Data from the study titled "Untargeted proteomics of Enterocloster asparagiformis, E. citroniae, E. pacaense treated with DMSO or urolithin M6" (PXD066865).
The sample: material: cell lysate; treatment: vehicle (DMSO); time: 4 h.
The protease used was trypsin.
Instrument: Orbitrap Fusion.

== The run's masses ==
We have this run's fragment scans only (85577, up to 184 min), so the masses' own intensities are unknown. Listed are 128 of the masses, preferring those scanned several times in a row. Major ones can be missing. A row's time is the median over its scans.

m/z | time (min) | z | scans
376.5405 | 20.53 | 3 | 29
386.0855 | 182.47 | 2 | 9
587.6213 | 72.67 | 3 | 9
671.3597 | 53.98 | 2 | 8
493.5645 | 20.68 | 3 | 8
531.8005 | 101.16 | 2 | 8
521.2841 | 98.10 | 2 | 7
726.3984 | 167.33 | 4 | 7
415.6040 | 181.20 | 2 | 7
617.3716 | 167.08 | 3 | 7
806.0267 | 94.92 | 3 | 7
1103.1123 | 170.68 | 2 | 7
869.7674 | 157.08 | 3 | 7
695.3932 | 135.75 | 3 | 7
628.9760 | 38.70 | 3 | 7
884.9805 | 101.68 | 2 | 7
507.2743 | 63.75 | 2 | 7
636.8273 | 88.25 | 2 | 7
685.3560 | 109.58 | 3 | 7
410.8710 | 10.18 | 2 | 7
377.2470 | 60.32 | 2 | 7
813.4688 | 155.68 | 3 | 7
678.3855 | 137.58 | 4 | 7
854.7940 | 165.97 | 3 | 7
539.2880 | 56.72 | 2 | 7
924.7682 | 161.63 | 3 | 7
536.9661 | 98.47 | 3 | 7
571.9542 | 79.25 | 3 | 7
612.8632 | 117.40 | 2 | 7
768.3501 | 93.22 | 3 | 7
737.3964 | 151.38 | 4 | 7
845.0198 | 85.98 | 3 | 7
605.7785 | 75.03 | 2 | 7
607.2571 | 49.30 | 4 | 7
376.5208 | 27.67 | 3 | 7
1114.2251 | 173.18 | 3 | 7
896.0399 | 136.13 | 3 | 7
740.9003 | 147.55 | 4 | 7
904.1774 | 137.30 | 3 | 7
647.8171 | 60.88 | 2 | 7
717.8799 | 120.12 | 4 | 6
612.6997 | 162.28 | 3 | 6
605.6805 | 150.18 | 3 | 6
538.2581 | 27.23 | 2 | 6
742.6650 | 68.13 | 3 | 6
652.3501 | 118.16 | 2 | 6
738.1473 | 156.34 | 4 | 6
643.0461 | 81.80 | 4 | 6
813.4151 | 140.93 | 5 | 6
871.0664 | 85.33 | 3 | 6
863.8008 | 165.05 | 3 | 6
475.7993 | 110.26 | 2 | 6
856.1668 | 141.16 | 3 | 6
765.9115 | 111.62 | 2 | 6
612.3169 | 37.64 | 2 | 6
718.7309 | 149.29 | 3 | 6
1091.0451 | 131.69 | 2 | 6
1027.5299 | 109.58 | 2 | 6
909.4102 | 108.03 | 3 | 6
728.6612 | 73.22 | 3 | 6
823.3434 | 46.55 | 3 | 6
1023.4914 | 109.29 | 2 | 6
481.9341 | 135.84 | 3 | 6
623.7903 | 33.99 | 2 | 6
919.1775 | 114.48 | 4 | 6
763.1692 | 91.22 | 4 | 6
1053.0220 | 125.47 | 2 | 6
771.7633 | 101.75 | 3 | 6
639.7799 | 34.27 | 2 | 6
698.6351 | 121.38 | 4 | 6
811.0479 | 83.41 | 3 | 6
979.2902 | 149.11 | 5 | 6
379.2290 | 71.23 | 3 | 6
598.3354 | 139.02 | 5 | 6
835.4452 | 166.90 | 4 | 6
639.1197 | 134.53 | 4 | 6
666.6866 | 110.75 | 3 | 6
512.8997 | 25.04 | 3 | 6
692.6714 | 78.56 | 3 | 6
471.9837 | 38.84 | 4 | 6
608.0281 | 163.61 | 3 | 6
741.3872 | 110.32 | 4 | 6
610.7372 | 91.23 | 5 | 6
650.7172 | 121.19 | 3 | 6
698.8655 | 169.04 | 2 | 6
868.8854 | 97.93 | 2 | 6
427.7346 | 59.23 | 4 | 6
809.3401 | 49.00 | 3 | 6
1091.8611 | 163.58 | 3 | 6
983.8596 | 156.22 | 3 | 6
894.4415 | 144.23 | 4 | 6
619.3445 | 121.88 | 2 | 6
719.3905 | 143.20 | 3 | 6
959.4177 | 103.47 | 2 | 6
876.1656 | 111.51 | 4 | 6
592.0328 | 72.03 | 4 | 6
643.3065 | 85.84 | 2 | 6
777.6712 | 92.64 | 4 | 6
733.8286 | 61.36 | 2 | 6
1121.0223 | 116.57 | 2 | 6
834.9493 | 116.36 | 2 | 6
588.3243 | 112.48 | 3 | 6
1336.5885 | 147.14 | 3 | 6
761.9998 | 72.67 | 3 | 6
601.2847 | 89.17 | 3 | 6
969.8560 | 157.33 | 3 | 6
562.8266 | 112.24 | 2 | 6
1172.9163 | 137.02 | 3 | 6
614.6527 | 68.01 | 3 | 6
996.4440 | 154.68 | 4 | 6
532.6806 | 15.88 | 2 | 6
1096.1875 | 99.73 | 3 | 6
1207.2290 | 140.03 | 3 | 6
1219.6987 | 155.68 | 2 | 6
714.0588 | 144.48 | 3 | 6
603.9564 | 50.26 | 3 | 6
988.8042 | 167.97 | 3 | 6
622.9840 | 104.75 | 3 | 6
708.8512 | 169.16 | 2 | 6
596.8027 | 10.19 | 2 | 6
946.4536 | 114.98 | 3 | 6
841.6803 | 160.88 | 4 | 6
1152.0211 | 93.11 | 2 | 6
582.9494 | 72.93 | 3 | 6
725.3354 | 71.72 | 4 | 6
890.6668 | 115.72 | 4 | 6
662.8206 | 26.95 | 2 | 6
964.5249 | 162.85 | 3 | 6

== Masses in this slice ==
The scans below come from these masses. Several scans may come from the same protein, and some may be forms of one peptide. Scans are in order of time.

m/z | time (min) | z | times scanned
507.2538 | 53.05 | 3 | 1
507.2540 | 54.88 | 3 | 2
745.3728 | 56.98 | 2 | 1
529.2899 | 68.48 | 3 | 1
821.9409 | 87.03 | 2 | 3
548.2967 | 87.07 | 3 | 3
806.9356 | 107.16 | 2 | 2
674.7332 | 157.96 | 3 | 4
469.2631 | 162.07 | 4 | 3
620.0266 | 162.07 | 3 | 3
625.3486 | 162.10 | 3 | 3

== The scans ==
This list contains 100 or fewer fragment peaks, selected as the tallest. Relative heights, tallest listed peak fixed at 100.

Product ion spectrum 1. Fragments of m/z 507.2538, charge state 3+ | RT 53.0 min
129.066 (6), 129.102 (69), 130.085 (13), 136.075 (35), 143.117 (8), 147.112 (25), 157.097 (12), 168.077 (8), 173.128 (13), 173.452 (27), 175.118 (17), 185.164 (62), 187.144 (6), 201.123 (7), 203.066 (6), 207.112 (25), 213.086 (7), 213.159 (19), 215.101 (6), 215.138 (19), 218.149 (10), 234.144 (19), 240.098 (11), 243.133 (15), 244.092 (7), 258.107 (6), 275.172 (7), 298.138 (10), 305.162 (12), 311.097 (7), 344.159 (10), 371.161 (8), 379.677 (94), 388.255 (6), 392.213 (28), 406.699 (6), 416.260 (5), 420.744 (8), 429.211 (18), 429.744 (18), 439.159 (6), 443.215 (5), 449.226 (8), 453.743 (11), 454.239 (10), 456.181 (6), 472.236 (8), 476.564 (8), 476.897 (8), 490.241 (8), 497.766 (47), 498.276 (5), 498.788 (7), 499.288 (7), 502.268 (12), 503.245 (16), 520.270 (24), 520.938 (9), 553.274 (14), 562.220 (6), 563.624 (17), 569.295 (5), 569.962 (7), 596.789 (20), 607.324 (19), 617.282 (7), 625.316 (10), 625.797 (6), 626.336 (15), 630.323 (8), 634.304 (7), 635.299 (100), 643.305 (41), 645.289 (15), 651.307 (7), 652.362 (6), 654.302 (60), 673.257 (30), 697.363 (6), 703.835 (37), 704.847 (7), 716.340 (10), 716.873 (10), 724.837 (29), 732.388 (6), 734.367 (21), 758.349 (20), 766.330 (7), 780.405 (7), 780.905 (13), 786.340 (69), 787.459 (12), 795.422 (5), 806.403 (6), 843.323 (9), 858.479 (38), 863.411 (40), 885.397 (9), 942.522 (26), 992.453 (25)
Call: IVDSLEGDEK[Carboxymethyl]TGAK (70%)
Protein: a variant or close relative of Chaperonin GroEL (groL, A0A3E2VRF1, Enterocloster citroniae), if the peptide is right
Interpreted peaks: y1 +K (147.112) | y2 +A (218.149) | y3 +G (275.172) | y8 (863.411) | y9 +E (992.453) | y10^2+ +L (553.274) | y11^2+ +S (596.789) | y12^2+ +D (654.302) | y13^2+ +V (703.835) | b2 +IV (213.159) | y1-18 (129.102) | y1-17 (130.085) | y2-17 (201.123) | y12-18^2+ (645.289) | a2 (185.164)

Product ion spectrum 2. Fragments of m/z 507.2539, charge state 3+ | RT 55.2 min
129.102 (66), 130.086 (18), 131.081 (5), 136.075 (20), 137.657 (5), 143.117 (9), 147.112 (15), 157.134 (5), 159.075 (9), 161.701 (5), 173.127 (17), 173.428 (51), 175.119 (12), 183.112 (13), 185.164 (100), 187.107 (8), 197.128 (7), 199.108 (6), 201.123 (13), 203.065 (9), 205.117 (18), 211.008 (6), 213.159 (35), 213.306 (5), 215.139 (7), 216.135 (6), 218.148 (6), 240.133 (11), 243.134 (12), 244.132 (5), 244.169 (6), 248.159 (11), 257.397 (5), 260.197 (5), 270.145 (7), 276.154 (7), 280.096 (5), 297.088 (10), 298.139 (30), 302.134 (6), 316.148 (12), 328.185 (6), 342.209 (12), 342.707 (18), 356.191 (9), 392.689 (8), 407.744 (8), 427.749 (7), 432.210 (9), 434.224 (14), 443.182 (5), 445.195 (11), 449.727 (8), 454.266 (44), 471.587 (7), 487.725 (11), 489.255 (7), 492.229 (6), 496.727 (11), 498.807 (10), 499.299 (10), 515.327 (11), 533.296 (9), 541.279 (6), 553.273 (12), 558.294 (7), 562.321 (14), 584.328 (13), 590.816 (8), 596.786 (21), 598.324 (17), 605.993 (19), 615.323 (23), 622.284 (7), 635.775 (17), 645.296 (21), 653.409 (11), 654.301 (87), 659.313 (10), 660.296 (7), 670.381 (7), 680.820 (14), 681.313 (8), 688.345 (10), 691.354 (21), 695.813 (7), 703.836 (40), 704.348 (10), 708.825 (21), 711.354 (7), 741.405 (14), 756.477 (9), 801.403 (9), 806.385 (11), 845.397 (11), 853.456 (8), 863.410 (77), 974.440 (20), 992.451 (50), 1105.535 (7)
Call: no confident match

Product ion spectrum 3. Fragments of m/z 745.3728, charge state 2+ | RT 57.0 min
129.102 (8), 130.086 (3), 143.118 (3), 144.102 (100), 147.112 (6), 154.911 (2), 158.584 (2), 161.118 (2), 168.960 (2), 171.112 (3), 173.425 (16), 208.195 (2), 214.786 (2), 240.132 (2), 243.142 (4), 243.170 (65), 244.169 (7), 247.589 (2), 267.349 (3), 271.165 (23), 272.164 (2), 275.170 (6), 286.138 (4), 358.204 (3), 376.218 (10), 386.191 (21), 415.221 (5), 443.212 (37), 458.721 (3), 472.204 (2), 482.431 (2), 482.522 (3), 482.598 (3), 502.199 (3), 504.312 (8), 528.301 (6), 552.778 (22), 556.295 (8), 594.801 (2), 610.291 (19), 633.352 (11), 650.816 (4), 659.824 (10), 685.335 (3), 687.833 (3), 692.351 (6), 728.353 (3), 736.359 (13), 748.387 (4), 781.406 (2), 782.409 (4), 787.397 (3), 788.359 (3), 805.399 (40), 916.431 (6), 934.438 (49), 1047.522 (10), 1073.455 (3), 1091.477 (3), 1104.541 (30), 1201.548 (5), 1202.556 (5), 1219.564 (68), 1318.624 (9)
Call: [Formyl]-IVDSLEGDEKTGAK (90%)
Protein: a variant or close relative of Chaperonin GroEL (groL, A0A3E2VRF1, Enterocloster citroniae)
Interpreted peaks: y1 +K (147.112) | y3 +GA (275.170) | y4 +T (376.218) | y5 +K (504.312) | y6 +E (633.352) | y7 +D (748.387) | y8 +G (805.399) | y9 +E (934.438) | y10 +L (1047.522) | b4 (443.212) | b5 +L (556.295) | b6 +E (685.335) | y1-18 (129.102) | y1-17 (130.086) | y4-18 (358.204) | y8-18 (787.397) | y9-18 (916.431) | y9-18^2+ (458.721) | a5 (528.301) | parent-18^2+ (736.359)

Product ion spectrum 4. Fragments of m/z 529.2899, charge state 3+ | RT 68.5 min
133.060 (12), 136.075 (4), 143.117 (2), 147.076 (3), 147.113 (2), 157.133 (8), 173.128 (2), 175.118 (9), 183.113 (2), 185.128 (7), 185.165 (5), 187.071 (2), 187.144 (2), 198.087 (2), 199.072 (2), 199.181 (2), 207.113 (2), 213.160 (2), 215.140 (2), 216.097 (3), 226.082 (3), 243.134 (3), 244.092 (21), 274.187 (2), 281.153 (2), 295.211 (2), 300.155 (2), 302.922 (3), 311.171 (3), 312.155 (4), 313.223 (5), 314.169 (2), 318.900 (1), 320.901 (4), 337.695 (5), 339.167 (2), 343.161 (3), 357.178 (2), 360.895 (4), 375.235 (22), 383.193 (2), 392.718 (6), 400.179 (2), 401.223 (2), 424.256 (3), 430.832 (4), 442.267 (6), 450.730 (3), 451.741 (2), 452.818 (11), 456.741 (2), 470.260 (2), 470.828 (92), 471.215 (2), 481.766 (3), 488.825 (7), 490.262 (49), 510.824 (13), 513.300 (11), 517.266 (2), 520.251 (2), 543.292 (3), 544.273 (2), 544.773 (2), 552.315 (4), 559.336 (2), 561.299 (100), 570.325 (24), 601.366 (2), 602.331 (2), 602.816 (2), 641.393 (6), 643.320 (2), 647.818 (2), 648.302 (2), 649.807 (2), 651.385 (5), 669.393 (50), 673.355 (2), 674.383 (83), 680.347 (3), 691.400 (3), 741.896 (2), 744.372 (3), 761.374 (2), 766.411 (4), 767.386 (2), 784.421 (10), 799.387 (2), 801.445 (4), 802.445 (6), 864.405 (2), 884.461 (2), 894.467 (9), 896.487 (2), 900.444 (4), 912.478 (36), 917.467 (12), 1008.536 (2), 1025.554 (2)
Call: KALEAGVN[Deamidated]QLADTVR (99%)
Protein: a variant or close relative of Chaperonin GroEL (groL, A0A3E2VRF1, Enterocloster citroniae)
Interpreted peaks: y1 +R (175.118) | y2 +V (274.187) | y3 +T (375.235) | y4 +D (490.262) | y5 +A (561.299) | y5^2+ (281.153) | y6 +L (674.383) | y6^2+ (337.695) | y7 +Q (802.445) | y8 +N[Deamidated] (917.467) | b3 +KAL (313.223) | b4 +E (442.267) | b5 +A (513.300) | b6 +G (570.325) | b7 +V (669.393) | b8 +N[Deamidated] (784.421) | b8^2+ (392.718) | b9 +Q (912.478) | b9^2+ (456.741) | b10 +L (1025.554) | y5-18 (543.292) | y5-17 (544.273) | y8-17 (900.444) | b2-17 (183.113) | b3-18 (295.211) | b4-18 (424.256) | b6-18 (552.315) | b7-18 (651.385) | b8-18 (766.411) | b8-17 (767.386) | b9-18 (894.467) | b10-17 (1008.536) | a7 (641.393) | internal-AL-28 (157.133) | internal-AL (185.128) | internal-AD (187.071) | internal-LE-28 (215.140) | internal-N[Deamidated]Q-28 (216.097) | internal-LE (243.134) | internal-N[Deamidated]Q (244.092) | internal-LAD (300.155) | internal-ALE (314.169) | internal-VN[Deamidated]Q (343.161) | internal-N[Deamidated]QL (357.178)

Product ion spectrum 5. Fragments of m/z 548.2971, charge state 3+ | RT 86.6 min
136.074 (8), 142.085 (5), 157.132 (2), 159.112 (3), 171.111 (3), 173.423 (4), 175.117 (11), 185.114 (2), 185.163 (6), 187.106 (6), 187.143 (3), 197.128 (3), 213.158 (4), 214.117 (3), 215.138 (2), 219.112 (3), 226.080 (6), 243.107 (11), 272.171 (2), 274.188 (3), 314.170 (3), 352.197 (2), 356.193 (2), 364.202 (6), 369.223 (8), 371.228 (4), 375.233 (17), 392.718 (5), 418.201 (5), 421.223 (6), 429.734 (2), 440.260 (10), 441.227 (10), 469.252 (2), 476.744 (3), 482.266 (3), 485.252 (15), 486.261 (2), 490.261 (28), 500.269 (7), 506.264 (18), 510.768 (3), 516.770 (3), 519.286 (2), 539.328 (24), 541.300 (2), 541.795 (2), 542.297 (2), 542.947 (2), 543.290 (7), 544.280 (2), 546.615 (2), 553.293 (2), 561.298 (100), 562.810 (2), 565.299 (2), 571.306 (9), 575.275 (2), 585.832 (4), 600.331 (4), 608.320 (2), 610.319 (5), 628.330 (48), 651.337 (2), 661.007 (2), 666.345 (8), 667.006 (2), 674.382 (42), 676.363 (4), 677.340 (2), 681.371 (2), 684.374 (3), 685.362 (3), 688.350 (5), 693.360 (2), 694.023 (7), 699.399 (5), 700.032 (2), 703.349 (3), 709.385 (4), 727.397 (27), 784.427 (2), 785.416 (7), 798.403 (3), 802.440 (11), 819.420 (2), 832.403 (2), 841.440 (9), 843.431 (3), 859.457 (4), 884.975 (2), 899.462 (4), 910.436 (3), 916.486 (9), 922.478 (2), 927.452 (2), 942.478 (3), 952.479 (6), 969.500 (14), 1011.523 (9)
Compared with scan 4, the neutral mass is about 57.02 Da heavier. The peaks in common include that scan's y1, y2, y3, y4, y5, y6 and y7. Moved by the same mass, divided by the ion's charge: scan 4's b8 to 841.440, b8^2+ to 421.223, b9 to 969.500, b9^2+ to 485.252.
Call: K[Carboxymethyl]ALEAGVNQLADTVR (75%)
Protein: a variant or close relative of Chaperonin GroEL (groL, A0A3E2VRF1, Enterocloster citroniae), if the peptide is right
Interpreted peaks: y1 +R (175.117) | y2 +V (274.188) | y3 +T (375.233) | y4 +D (490.261) | y5 +A (561.298) | y6 +L (674.382) | y7 +Q (802.440) | y8 +N (916.486) | y14^3+ (486.261) | b3 +K[Carboxymethyl]AL (371.228) | b4 +E (500.269) | b5 +A (571.306) | b6 +G (628.330) | b7 +V (727.397) | b7^2+ (364.202) | b8 +N (841.440) | b8^2+ (421.223) | b9 +Q (969.500) | b9^2+ (485.252) | b10^2+ +L (541.795) | y5-18 (543.290) | y7-18 (784.427) | y7-17 (785.416) | y7-18^2+ (392.718) | y8-17 (899.462) | b5-18 (553.293) | b6-18 (610.319) | b7-18 (709.385) | b9-17 (952.479) | b9-17^2+ (476.744) | a1 (159.112) | a6 (600.331) | a7 (699.399) | parent-18^3+ (542.297) | internal-VN (214.117) | internal-NQ (243.107) | internal-ALE (314.170) | internal-NQL (356.193)

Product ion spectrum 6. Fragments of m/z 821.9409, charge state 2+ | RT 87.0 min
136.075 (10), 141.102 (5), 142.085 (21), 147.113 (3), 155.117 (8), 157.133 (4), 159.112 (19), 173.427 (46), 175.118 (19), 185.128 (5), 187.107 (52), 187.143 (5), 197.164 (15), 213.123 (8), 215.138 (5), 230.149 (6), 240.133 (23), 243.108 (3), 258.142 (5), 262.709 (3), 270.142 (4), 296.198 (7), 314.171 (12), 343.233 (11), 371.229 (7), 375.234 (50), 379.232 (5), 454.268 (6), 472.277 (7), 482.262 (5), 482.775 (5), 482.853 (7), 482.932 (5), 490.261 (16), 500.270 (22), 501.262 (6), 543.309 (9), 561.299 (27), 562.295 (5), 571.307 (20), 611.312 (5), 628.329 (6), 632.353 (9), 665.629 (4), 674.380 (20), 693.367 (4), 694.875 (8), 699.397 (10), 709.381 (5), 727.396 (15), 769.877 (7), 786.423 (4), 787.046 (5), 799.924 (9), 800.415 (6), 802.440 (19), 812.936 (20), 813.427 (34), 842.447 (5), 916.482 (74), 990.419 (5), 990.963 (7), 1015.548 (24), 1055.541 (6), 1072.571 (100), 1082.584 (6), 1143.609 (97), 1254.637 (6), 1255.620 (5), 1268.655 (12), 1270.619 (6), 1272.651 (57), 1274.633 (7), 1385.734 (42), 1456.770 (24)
Relative to scan 4, this peptide measures about 57.02 Da heavier. Shared peaks include scan 4's y1, y3, y4, y5, y6 and y7. Moved by the same mass: that scan's b10 to 1082.584.
Call: K[Carboxymethyl]ALEAGVNQLADTVR (75%)
Protein: a variant or close relative of Chaperonin GroEL (groL, A0A3E2VRF1, Enterocloster citroniae), if the peptide is right
Interpreted peaks: y1 +R (175.118) | y3 +TV (375.234) | y4 +D (490.261) | y5 +A (561.299) | y6 +L (674.380) | y7 +Q (802.440) | y8 +N (916.482) | y9 +V (1015.548) | y10 +G (1072.571) | y11 +A (1143.609) | y12 +E (1272.651) | y13 +L (1385.734) | y13^2+ (693.367) | y14 +A (1456.770) | b2 +K[Carboxymethyl]A (258.142) | b3 +L (371.229) | b4 +E (500.270) | b5 +A (571.307) | b6 +G (628.329) | b7 +V (727.396) | b10 +NQL (1082.584) | b12 +AD (1268.655) | y10-17 (1055.541) | y12-18 (1254.637) | y12-17 (1255.620) | b2-18 (240.133) | b4-18 (482.262) | b7-18 (709.381) | a1 (159.112) | a2 (230.149) | a3 (343.233) | a4 (472.277) | a5 (543.309) | a7 (699.397) | parent-18^2+ (812.936) | parent-17^2+ (813.427) | internal-AL-28 (157.133) | internal-AL (185.128) | internal-NQ (243.108) | internal-ALE (314.171)

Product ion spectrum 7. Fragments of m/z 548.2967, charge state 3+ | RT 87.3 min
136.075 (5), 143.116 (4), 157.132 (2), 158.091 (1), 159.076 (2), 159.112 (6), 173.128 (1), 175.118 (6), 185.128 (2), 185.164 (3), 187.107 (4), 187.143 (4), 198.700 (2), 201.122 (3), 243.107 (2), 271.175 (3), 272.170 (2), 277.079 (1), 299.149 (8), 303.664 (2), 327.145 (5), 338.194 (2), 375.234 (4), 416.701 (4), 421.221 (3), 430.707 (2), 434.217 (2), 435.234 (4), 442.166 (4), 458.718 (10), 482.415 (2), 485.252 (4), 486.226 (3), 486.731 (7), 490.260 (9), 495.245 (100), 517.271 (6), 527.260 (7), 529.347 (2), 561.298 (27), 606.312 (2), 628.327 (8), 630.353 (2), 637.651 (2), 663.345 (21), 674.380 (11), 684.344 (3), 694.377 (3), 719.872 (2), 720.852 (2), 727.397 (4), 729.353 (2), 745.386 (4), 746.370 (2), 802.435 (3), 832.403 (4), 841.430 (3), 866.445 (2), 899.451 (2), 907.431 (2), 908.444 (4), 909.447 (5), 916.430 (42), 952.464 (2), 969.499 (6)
Relative to scan 4, the neutral mass is about 57.02 Da heavier. The peaks in common include that scan's y1, y3, y4, y5, y6 and y7. Moved by the same mass, divided by the ion's charge: that scan's b8 to 841.430, b8^2+ to 421.221, b9 to 969.499, b9^2+ to 485.252.
Call: K[Carboxymethyl]ALEAGVNQLADTVR (75%)
Protein: a variant or close relative of Chaperonin GroEL (groL, A0A3E2VRF1, Enterocloster citroniae), if the peptide is right
Interpreted peaks: y1 +R (175.118) | y3 +TV (375.234) | y4 +D (490.260) | y5 +A (561.298) | y6 +L (674.380) | y7 +Q (802.435) | b6 (628.327) | b7 +V (727.397) | b8 +N (841.430) | b8^2+ (421.221) | b9 +Q (969.499) | b9^2+ (485.252) | y1-17 (158.091) | y8-17 (899.451) | y14-18^2+ (719.872) | b9-17 (952.464) | a1 (159.112)

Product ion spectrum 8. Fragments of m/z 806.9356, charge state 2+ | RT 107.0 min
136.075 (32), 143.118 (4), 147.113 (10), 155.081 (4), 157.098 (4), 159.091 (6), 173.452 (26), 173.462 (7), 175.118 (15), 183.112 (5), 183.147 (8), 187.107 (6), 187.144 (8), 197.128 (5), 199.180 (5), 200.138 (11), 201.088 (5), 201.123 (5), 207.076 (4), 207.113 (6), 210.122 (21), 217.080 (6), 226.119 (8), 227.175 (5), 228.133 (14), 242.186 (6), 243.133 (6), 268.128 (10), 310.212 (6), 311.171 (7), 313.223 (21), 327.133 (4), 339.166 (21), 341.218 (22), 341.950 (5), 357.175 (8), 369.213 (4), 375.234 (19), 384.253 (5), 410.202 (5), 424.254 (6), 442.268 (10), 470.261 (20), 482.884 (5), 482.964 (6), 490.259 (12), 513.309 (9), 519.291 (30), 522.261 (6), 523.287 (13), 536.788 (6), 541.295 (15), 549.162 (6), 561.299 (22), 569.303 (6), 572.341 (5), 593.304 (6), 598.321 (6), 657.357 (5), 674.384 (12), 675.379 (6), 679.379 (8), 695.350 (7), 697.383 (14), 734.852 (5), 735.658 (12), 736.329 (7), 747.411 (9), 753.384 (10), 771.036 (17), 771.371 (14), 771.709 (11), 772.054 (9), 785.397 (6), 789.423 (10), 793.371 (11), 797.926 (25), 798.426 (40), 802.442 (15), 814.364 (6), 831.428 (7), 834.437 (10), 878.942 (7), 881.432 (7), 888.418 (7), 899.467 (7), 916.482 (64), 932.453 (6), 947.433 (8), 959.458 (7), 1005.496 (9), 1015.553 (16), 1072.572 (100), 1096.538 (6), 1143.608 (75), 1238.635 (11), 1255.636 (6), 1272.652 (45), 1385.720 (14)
Against scan 4, this peptide measures about 27.01 Da heavier. Shared peaks include scan 4's y1, y3, y4, y5, y6 and y7.
Call: [Formyl]-KALEAGVNQLADTVR (90%)
Protein: a variant or close relative of Chaperonin GroEL (groL, A0A3E2VRF1, Enterocloster citroniae)
Interpreted peaks: y1 +R (175.118) | y3 +TV (375.234) | y4 +D (490.259) | y5 +A (561.299) | y6 +L (674.384) | y7 +Q (802.442) | y8 +N (916.482) | y9 +V (1015.553) | y10 +G (1072.572) | y10^2+ (536.788) | y11 +A (1143.608) | y12 +E (1272.652) | y13 +L (1385.720) | b1 +[Formyl]-K (157.098) | b2 +A (228.133) | b3 +L (341.218) | b4 +E (470.261) | b5 +A (541.295) | b6 +G (598.321) | b7 +V (697.383) | b12 (1238.635) | y6-17 (657.357) | y8-17 (899.467) | y12-17 (1255.636) | b2-18 (210.122) | b5-18 (523.287) | b7-18 (679.379) | a2 (200.138) | a3 (313.223) | a4 (442.268) | parent-18^2+ (797.926) | parent-17^2+ (798.426) | internal-TV-18 (183.112) | internal-EA (201.088) | internal-TV (201.123) | internal-DT (217.080) | internal-LE (243.133) | internal-EAGV (357.175)

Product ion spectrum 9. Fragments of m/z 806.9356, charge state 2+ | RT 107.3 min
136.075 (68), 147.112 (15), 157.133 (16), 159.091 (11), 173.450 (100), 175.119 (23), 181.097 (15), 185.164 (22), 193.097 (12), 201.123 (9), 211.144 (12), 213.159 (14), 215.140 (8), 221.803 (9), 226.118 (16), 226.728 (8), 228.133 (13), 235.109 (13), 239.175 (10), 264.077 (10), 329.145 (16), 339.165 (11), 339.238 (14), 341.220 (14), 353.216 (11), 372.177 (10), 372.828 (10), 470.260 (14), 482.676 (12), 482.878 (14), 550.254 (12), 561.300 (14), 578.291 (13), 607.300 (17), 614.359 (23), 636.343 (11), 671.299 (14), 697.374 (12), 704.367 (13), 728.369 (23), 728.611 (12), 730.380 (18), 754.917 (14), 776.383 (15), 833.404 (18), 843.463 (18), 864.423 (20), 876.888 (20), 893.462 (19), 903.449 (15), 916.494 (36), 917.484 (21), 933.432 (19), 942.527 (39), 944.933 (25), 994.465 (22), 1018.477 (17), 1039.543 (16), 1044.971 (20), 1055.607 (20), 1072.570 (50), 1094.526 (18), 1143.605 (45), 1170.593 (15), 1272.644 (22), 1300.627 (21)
Same precursor as scan 8 and at about the same time. A modification may sit on another residue here, which would move the fragments between the two sites. Recurring here: scan 8's b3, b4, y1, y5, y8, y10, y11 and y12.
Call: K[Formyl]ALEAGVNQLADTVR (85%)
Protein: a variant or close relative of Chaperonin GroEL (groL, A0A3E2VRF1, Enterocloster citroniae)
Interpreted peaks: y1 +R (175.119) | y5 (561.300) | y8 +NQL (916.494) | y10 +GV (1072.570) | y11 +A (1143.605) | y12 +E (1272.644) | b2 +K[Formyl]A (228.133) | b3 +L (341.220) | b4 +E (470.260)

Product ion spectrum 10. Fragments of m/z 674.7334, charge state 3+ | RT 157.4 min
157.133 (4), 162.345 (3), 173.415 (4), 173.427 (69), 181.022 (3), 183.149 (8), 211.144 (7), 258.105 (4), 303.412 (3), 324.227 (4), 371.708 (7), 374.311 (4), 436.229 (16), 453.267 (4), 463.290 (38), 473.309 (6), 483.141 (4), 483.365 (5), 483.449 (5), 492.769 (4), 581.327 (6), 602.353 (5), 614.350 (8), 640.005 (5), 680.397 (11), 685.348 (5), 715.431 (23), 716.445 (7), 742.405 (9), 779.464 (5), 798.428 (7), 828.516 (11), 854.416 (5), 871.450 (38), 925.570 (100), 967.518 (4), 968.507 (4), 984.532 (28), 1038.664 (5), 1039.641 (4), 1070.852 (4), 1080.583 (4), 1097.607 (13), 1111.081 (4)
Call: K[Carboxymethyl]ISNIQELLPLLEQVVK (70%)
Protein: a variant or close relative of Chaperonin GroEL (groL, A0A3E2VRF1, Enterocloster citroniae), if the peptide is right
Interpreted peaks: y4 (473.309) | y5 +E (602.353) | y6 +L (715.431) | y7 +L (828.516) | y8 +P (925.570) | y8^2+ (463.290) | y9 +L (1038.664) | b5 (614.350) | b6 +Q (742.405) | b6^2+ (371.708) | b7 +E (871.450) | b7^2+ (436.229) | b8 +L (984.532) | b8^2+ (492.769) | b9 +L (1097.607) | b7-17 (854.416) | b8-17 (967.518) | b9-17 (1080.583) | internal-LP-28 (183.149) | internal-LP (211.144) | internal-LLP (324.227) | internal-ELLP (453.267) | internal-PLLEQ (581.327) | internal-PLLEQV (680.397)

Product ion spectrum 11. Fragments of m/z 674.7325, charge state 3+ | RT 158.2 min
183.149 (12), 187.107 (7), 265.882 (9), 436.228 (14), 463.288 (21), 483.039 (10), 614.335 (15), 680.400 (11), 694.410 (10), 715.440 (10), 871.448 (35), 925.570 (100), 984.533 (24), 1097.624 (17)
Call: K[Carboxymethyl]ISNIQELLPLLEQVVK (40%)
Protein: a variant or close relative of Chaperonin GroEL (groL, A0A3E2VRF1, Enterocloster citroniae), if the peptide is right
Interpreted peaks: y8 (925.570) | y8^2+ (463.288) | b7 (871.448) | b7^2+ (436.228) | b8 +L (984.533) | b9 +L (1097.624) | internal-PLLEQV (680.400)

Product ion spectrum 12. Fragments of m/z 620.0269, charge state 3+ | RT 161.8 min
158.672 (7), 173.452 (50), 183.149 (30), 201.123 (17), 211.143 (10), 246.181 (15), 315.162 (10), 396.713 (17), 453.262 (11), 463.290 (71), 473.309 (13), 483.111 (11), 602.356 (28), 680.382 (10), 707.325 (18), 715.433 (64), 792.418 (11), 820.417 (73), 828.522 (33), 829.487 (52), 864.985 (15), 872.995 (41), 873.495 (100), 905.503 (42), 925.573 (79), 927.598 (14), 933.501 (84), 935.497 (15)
Call: ISNIQELLPLLEQVVK with a sodium ion in place of a proton (+21.982 Da); the site is not settled (90%)
Protein: a variant or close relative of Chaperonin GroEL (groL, A0A3E2VRF1, Enterocloster citroniae)
Interpreted peaks: y2 +VK (246.181) | y4 +QV (473.309) | y5 +E (602.356) | y6 +L (715.433) | y7 +L (828.522) | y8 +P (925.573) | y8^2+ (463.290) | y14^2+ (829.487) | y15^2+ +S (872.995) | b2 +IS (201.123) | b3 +N (315.162) | b6 +IQE[Cation:Na] (707.325) | b7 +L (820.417) | b8 +L (933.501) | a7 (792.418) | a8 (905.503) | internal-LP-28 (183.149) | internal-LP (211.143)

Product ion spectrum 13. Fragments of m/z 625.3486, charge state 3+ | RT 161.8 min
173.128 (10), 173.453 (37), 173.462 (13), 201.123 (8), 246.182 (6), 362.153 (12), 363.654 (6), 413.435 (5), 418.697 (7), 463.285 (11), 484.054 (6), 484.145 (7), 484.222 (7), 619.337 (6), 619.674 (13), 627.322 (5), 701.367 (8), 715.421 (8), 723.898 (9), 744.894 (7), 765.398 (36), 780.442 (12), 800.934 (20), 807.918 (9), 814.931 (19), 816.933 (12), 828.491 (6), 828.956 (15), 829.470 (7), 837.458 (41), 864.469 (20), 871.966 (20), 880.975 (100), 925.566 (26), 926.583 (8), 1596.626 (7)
Relative to scan 12, the neutral mass is about 15.97 Da heavier. The peaks in common include that scan's b2, y2, y6, y8 and y8^2+. Moved by the same mass, divided by the ion's charge: that scan's y14^2+ to 837.458, y15^2+ to 880.975.
Call: ISNIQELLPLLEQVVK plus a calcium ion in place of two protons (+37.947 Da), site not determined (90%)
Protein: a variant or close relative of Chaperonin GroEL (groL, A0A3E2VRF1, Enterocloster citroniae)
Interpreted peaks: y2 +VK (246.182) | y3^2+ +V (173.128) | y6 +LEQ (715.421) | y8 +PL (925.566) | y8^2+ (463.285) | y12^2+ (723.898) | y13^2+ +I (780.442) | y14^2+ +N (837.458) | y15^2+ +S (880.975) | b2 +IS (201.123) | y14-17^2+ (828.956) | y15-18^2+ (871.966) | parent-18^3+ (619.337) | parent-17^3+ (619.674)

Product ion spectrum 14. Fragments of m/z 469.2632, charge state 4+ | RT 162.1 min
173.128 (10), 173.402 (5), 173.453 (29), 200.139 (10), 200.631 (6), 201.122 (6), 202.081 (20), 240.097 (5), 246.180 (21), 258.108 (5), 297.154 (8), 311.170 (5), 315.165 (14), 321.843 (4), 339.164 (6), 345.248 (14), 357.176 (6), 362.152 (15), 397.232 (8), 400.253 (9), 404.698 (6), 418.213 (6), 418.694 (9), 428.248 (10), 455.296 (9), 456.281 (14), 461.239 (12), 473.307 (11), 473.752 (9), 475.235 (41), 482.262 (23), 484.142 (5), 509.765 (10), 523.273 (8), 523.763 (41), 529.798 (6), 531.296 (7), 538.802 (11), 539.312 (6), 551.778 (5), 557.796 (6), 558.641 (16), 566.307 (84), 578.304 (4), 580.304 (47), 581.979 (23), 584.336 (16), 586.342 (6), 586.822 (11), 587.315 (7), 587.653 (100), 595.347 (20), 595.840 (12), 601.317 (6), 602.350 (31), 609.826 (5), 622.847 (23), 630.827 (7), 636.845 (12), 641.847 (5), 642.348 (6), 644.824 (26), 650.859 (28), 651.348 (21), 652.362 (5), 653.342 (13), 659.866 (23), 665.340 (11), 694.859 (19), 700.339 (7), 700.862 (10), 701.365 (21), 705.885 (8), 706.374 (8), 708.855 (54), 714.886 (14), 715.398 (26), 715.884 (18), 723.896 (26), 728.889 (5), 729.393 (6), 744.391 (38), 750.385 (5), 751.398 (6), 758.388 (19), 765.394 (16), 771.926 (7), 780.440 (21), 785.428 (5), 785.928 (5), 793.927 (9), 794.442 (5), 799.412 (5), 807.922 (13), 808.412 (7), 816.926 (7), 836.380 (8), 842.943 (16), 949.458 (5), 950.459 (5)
The same neutral mass as scan 13, in a different charge state and at about the same time. The peaks in common include scan 13's b2, y2, y3^2+, y12^2+ and y13^2+.
Call: ISNIQELLPLLEQVVK + a calcium ion in place of two protons (+37.947 Da) (site open) (90%)
Protein: a variant or close relative of Chaperonin GroEL (groL, A0A3E2VRF1, Enterocloster citroniae)
Interpreted peaks: y2 +VK (246.180) | y3 +V (345.248) | y3^2+ (173.128) | y4 +Q (473.307) | y5 +E (602.350) | y11^2+ (659.866) | y12^2+ +Q (723.896) | y13^2+ +I (780.440) | b2 +IS (201.122) | b3 +N (315.165) | b4 +I (428.248) | b7 +QE[Cation:Ca]L (836.380) | b8 +L (949.458) | y4-18 (455.296) | y4-17 (456.281) | y5-18 (584.336) | y11-18^2+ (650.859) | y11-17^2+ (651.348) | y12-18^2+ (714.886) | y13-17^2+ (771.926) | b3-18 (297.154) | a4 (400.253) | internal-EQV-18 (339.164) | internal-EQV (357.176) | b8 isotope (950.459)

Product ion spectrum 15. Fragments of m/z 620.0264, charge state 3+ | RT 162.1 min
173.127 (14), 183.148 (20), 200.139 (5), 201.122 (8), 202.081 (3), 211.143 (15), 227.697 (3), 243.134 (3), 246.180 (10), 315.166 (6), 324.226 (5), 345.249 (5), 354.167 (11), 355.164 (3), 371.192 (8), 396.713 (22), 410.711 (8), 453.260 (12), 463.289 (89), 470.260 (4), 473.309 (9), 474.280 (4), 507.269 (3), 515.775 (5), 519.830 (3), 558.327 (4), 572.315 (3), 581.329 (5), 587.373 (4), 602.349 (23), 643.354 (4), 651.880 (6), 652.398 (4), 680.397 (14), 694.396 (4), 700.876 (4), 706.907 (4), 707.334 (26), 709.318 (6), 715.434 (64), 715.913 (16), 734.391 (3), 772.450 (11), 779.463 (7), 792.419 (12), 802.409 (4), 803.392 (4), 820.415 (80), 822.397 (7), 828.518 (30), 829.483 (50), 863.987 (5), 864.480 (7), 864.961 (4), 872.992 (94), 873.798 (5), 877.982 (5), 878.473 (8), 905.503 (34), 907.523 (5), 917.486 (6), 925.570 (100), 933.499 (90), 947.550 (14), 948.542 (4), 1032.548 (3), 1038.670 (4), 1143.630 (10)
Same precursor as scan 12 and at about the same time. The peaks in common include that scan's y4, y5, y6, y7, y8, y8^2+, y14^2+ and y15^2+.
Call: ISNIQELLPLLEQVVK plus a sodium ion in place of a proton (+21.982 Da), site not determined (90%)
Protein: a variant or close relative of Chaperonin GroEL (groL, A0A3E2VRF1, Enterocloster citroniae)
Interpreted peaks: y2 +VK (246.180) | y3 +V (345.249) | y3^2+ (173.127) | y4 +Q (473.309) | y5 +E (602.349) | y6 +L (715.434) | y7 +L (828.518) | y8 +P (925.570) | y8^2+ (463.289) | y9^2+ +L (519.830) | y11^2+ +E[Cation:Na]L (651.880) | y12^2+ +Q (715.913) | y13^2+ +I (772.450) | y14^2+ +N (829.483) | y15^2+ +S (872.992) | b2 +IS (201.122) | b3 +N (315.166) | b6 +IQE[Cation:Na] (707.334) | b7 +L (820.415) | b8 +L (933.499) | b10 +PL (1143.630) | y12-18^2+ (706.907) | y15-18^2+ (863.987) | y15-17^2+ (864.480) | b7-18 (802.409) | b7-17 (803.392) | a7 (792.419) | a8 (905.503) | internal-LP-28 (183.148) | internal-SN (202.081) | internal-LP (211.143) | internal-LE (243.134) | internal-LLP (324.226) | internal-LEQ (371.192) | internal-LEQV (470.260) | internal-PLLEQ (581.329) | internal-PLLEQV (680.397)

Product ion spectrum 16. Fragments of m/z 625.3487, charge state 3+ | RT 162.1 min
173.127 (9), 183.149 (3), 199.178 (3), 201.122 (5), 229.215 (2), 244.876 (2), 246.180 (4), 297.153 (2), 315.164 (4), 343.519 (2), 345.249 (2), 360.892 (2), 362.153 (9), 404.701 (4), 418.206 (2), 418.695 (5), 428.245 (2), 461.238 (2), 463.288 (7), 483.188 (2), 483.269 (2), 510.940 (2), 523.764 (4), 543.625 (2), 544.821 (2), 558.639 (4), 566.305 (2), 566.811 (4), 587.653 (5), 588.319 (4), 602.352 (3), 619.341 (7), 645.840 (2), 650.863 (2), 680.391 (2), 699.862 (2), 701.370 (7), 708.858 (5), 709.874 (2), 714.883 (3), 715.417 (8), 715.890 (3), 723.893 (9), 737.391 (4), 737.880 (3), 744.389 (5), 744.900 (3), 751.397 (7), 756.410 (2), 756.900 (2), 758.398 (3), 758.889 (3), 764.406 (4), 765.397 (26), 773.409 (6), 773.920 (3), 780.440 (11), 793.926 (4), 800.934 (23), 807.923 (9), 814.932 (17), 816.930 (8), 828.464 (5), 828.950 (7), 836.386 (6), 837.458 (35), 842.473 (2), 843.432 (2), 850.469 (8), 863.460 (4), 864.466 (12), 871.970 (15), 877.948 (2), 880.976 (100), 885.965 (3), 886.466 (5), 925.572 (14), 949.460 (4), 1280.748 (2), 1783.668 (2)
The same precursor as scan 13 and at about the same time. Shared peaks include that scan's y2, y3^2+, y8, y8^2+, y12^2+, y13^2+, y14^2+ and y15^2+.
Call: ISNIQELLPLLEQVVK, carrying a calcium ion in place of two protons (+37.947 Da) at an undetermined site (90%)
Protein: a variant or close relative of Chaperonin GroEL (groL, A0A3E2VRF1, Enterocloster citroniae)
Interpreted peaks: y2 +VK (246.180) | y3 +V (345.249) | y3^2+ (173.127) | y5 +EQ (602.352) | y8 +PLL (925.572) | y8^2+ (463.288) | y12^2+ (723.893) | y13^2+ +I (780.440) | y14^2+ +N (837.458) | y14^3+ (558.639) | y15^2+ +S (880.976) | y15^3+ (587.653) | b2 +IS (201.122) | b3 +N (315.164) | b4 +I (428.245) | b7 +QE[Cation:Ca]L (836.386) | b8 +L (949.460) | y11-18^2+ (650.863) | y12-18^2+ (714.883) | y14-18^2+ (828.464) | y14-17^2+ (828.950) | y15-18^2+ (871.970) | b3-18 (297.153) | parent-18^3+ (619.341) | internal-PLLEQV (680.391)

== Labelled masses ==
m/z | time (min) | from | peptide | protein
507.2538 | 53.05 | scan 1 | IVDSLEGDEK[Carboxymethyl]TGAK (uncertain) | a variant or close relative of groL, if the peptide is right
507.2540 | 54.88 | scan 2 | unlabelled | -
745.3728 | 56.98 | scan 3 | [Formyl]-IVDSLEGDEKTGAK | a variant or close relative of groL
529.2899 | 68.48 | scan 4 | KALEAGVN[Deamidated]QLADTVR | a variant or close relative of groL
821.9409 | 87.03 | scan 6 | K[Carboxymethyl]ALEAGVNQLADTVR (uncertain) | a variant or close relative of groL, if the peptide is right
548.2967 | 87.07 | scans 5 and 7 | K[Carboxymethyl]ALEAGVNQLADTVR (uncertain) | a variant or close relative of groL, if the peptide is right
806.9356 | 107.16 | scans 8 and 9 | [Formyl]-KALEAGVNQLADTVR | a variant or close relative of groL
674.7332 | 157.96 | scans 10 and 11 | K[Carboxymethyl]ISNIQELLPLLEQVVK (uncertain) | a variant or close relative of groL, if the peptide is right
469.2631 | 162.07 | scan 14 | ISNIQELLPLLEQVVK with a calcium ion in place of two protons (+37.947 Da) (unlocalised) | a variant or close relative of groL
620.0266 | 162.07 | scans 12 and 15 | ISNIQELLPLLEQVVK, carrying a sodium ion in place of a proton (+21.982 Da) at an undetermined site | a variant or close relative of groL
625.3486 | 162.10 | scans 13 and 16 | ISNIQELLPLLEQVVK with a calcium ion in place of two protons (+37.947 Da); the site is not settled | a variant or close relative of groL

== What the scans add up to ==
- Scans 3, 4, 8, 9, 12, 13, 14, 15 and 16: 3 peptides of Chaperonin GroEL (groL, A0A3E2VRF1, Enterocloster citroniae) or of its close relatives. Scans 1, 5, 6, 7, 10 and 11 may belong here too.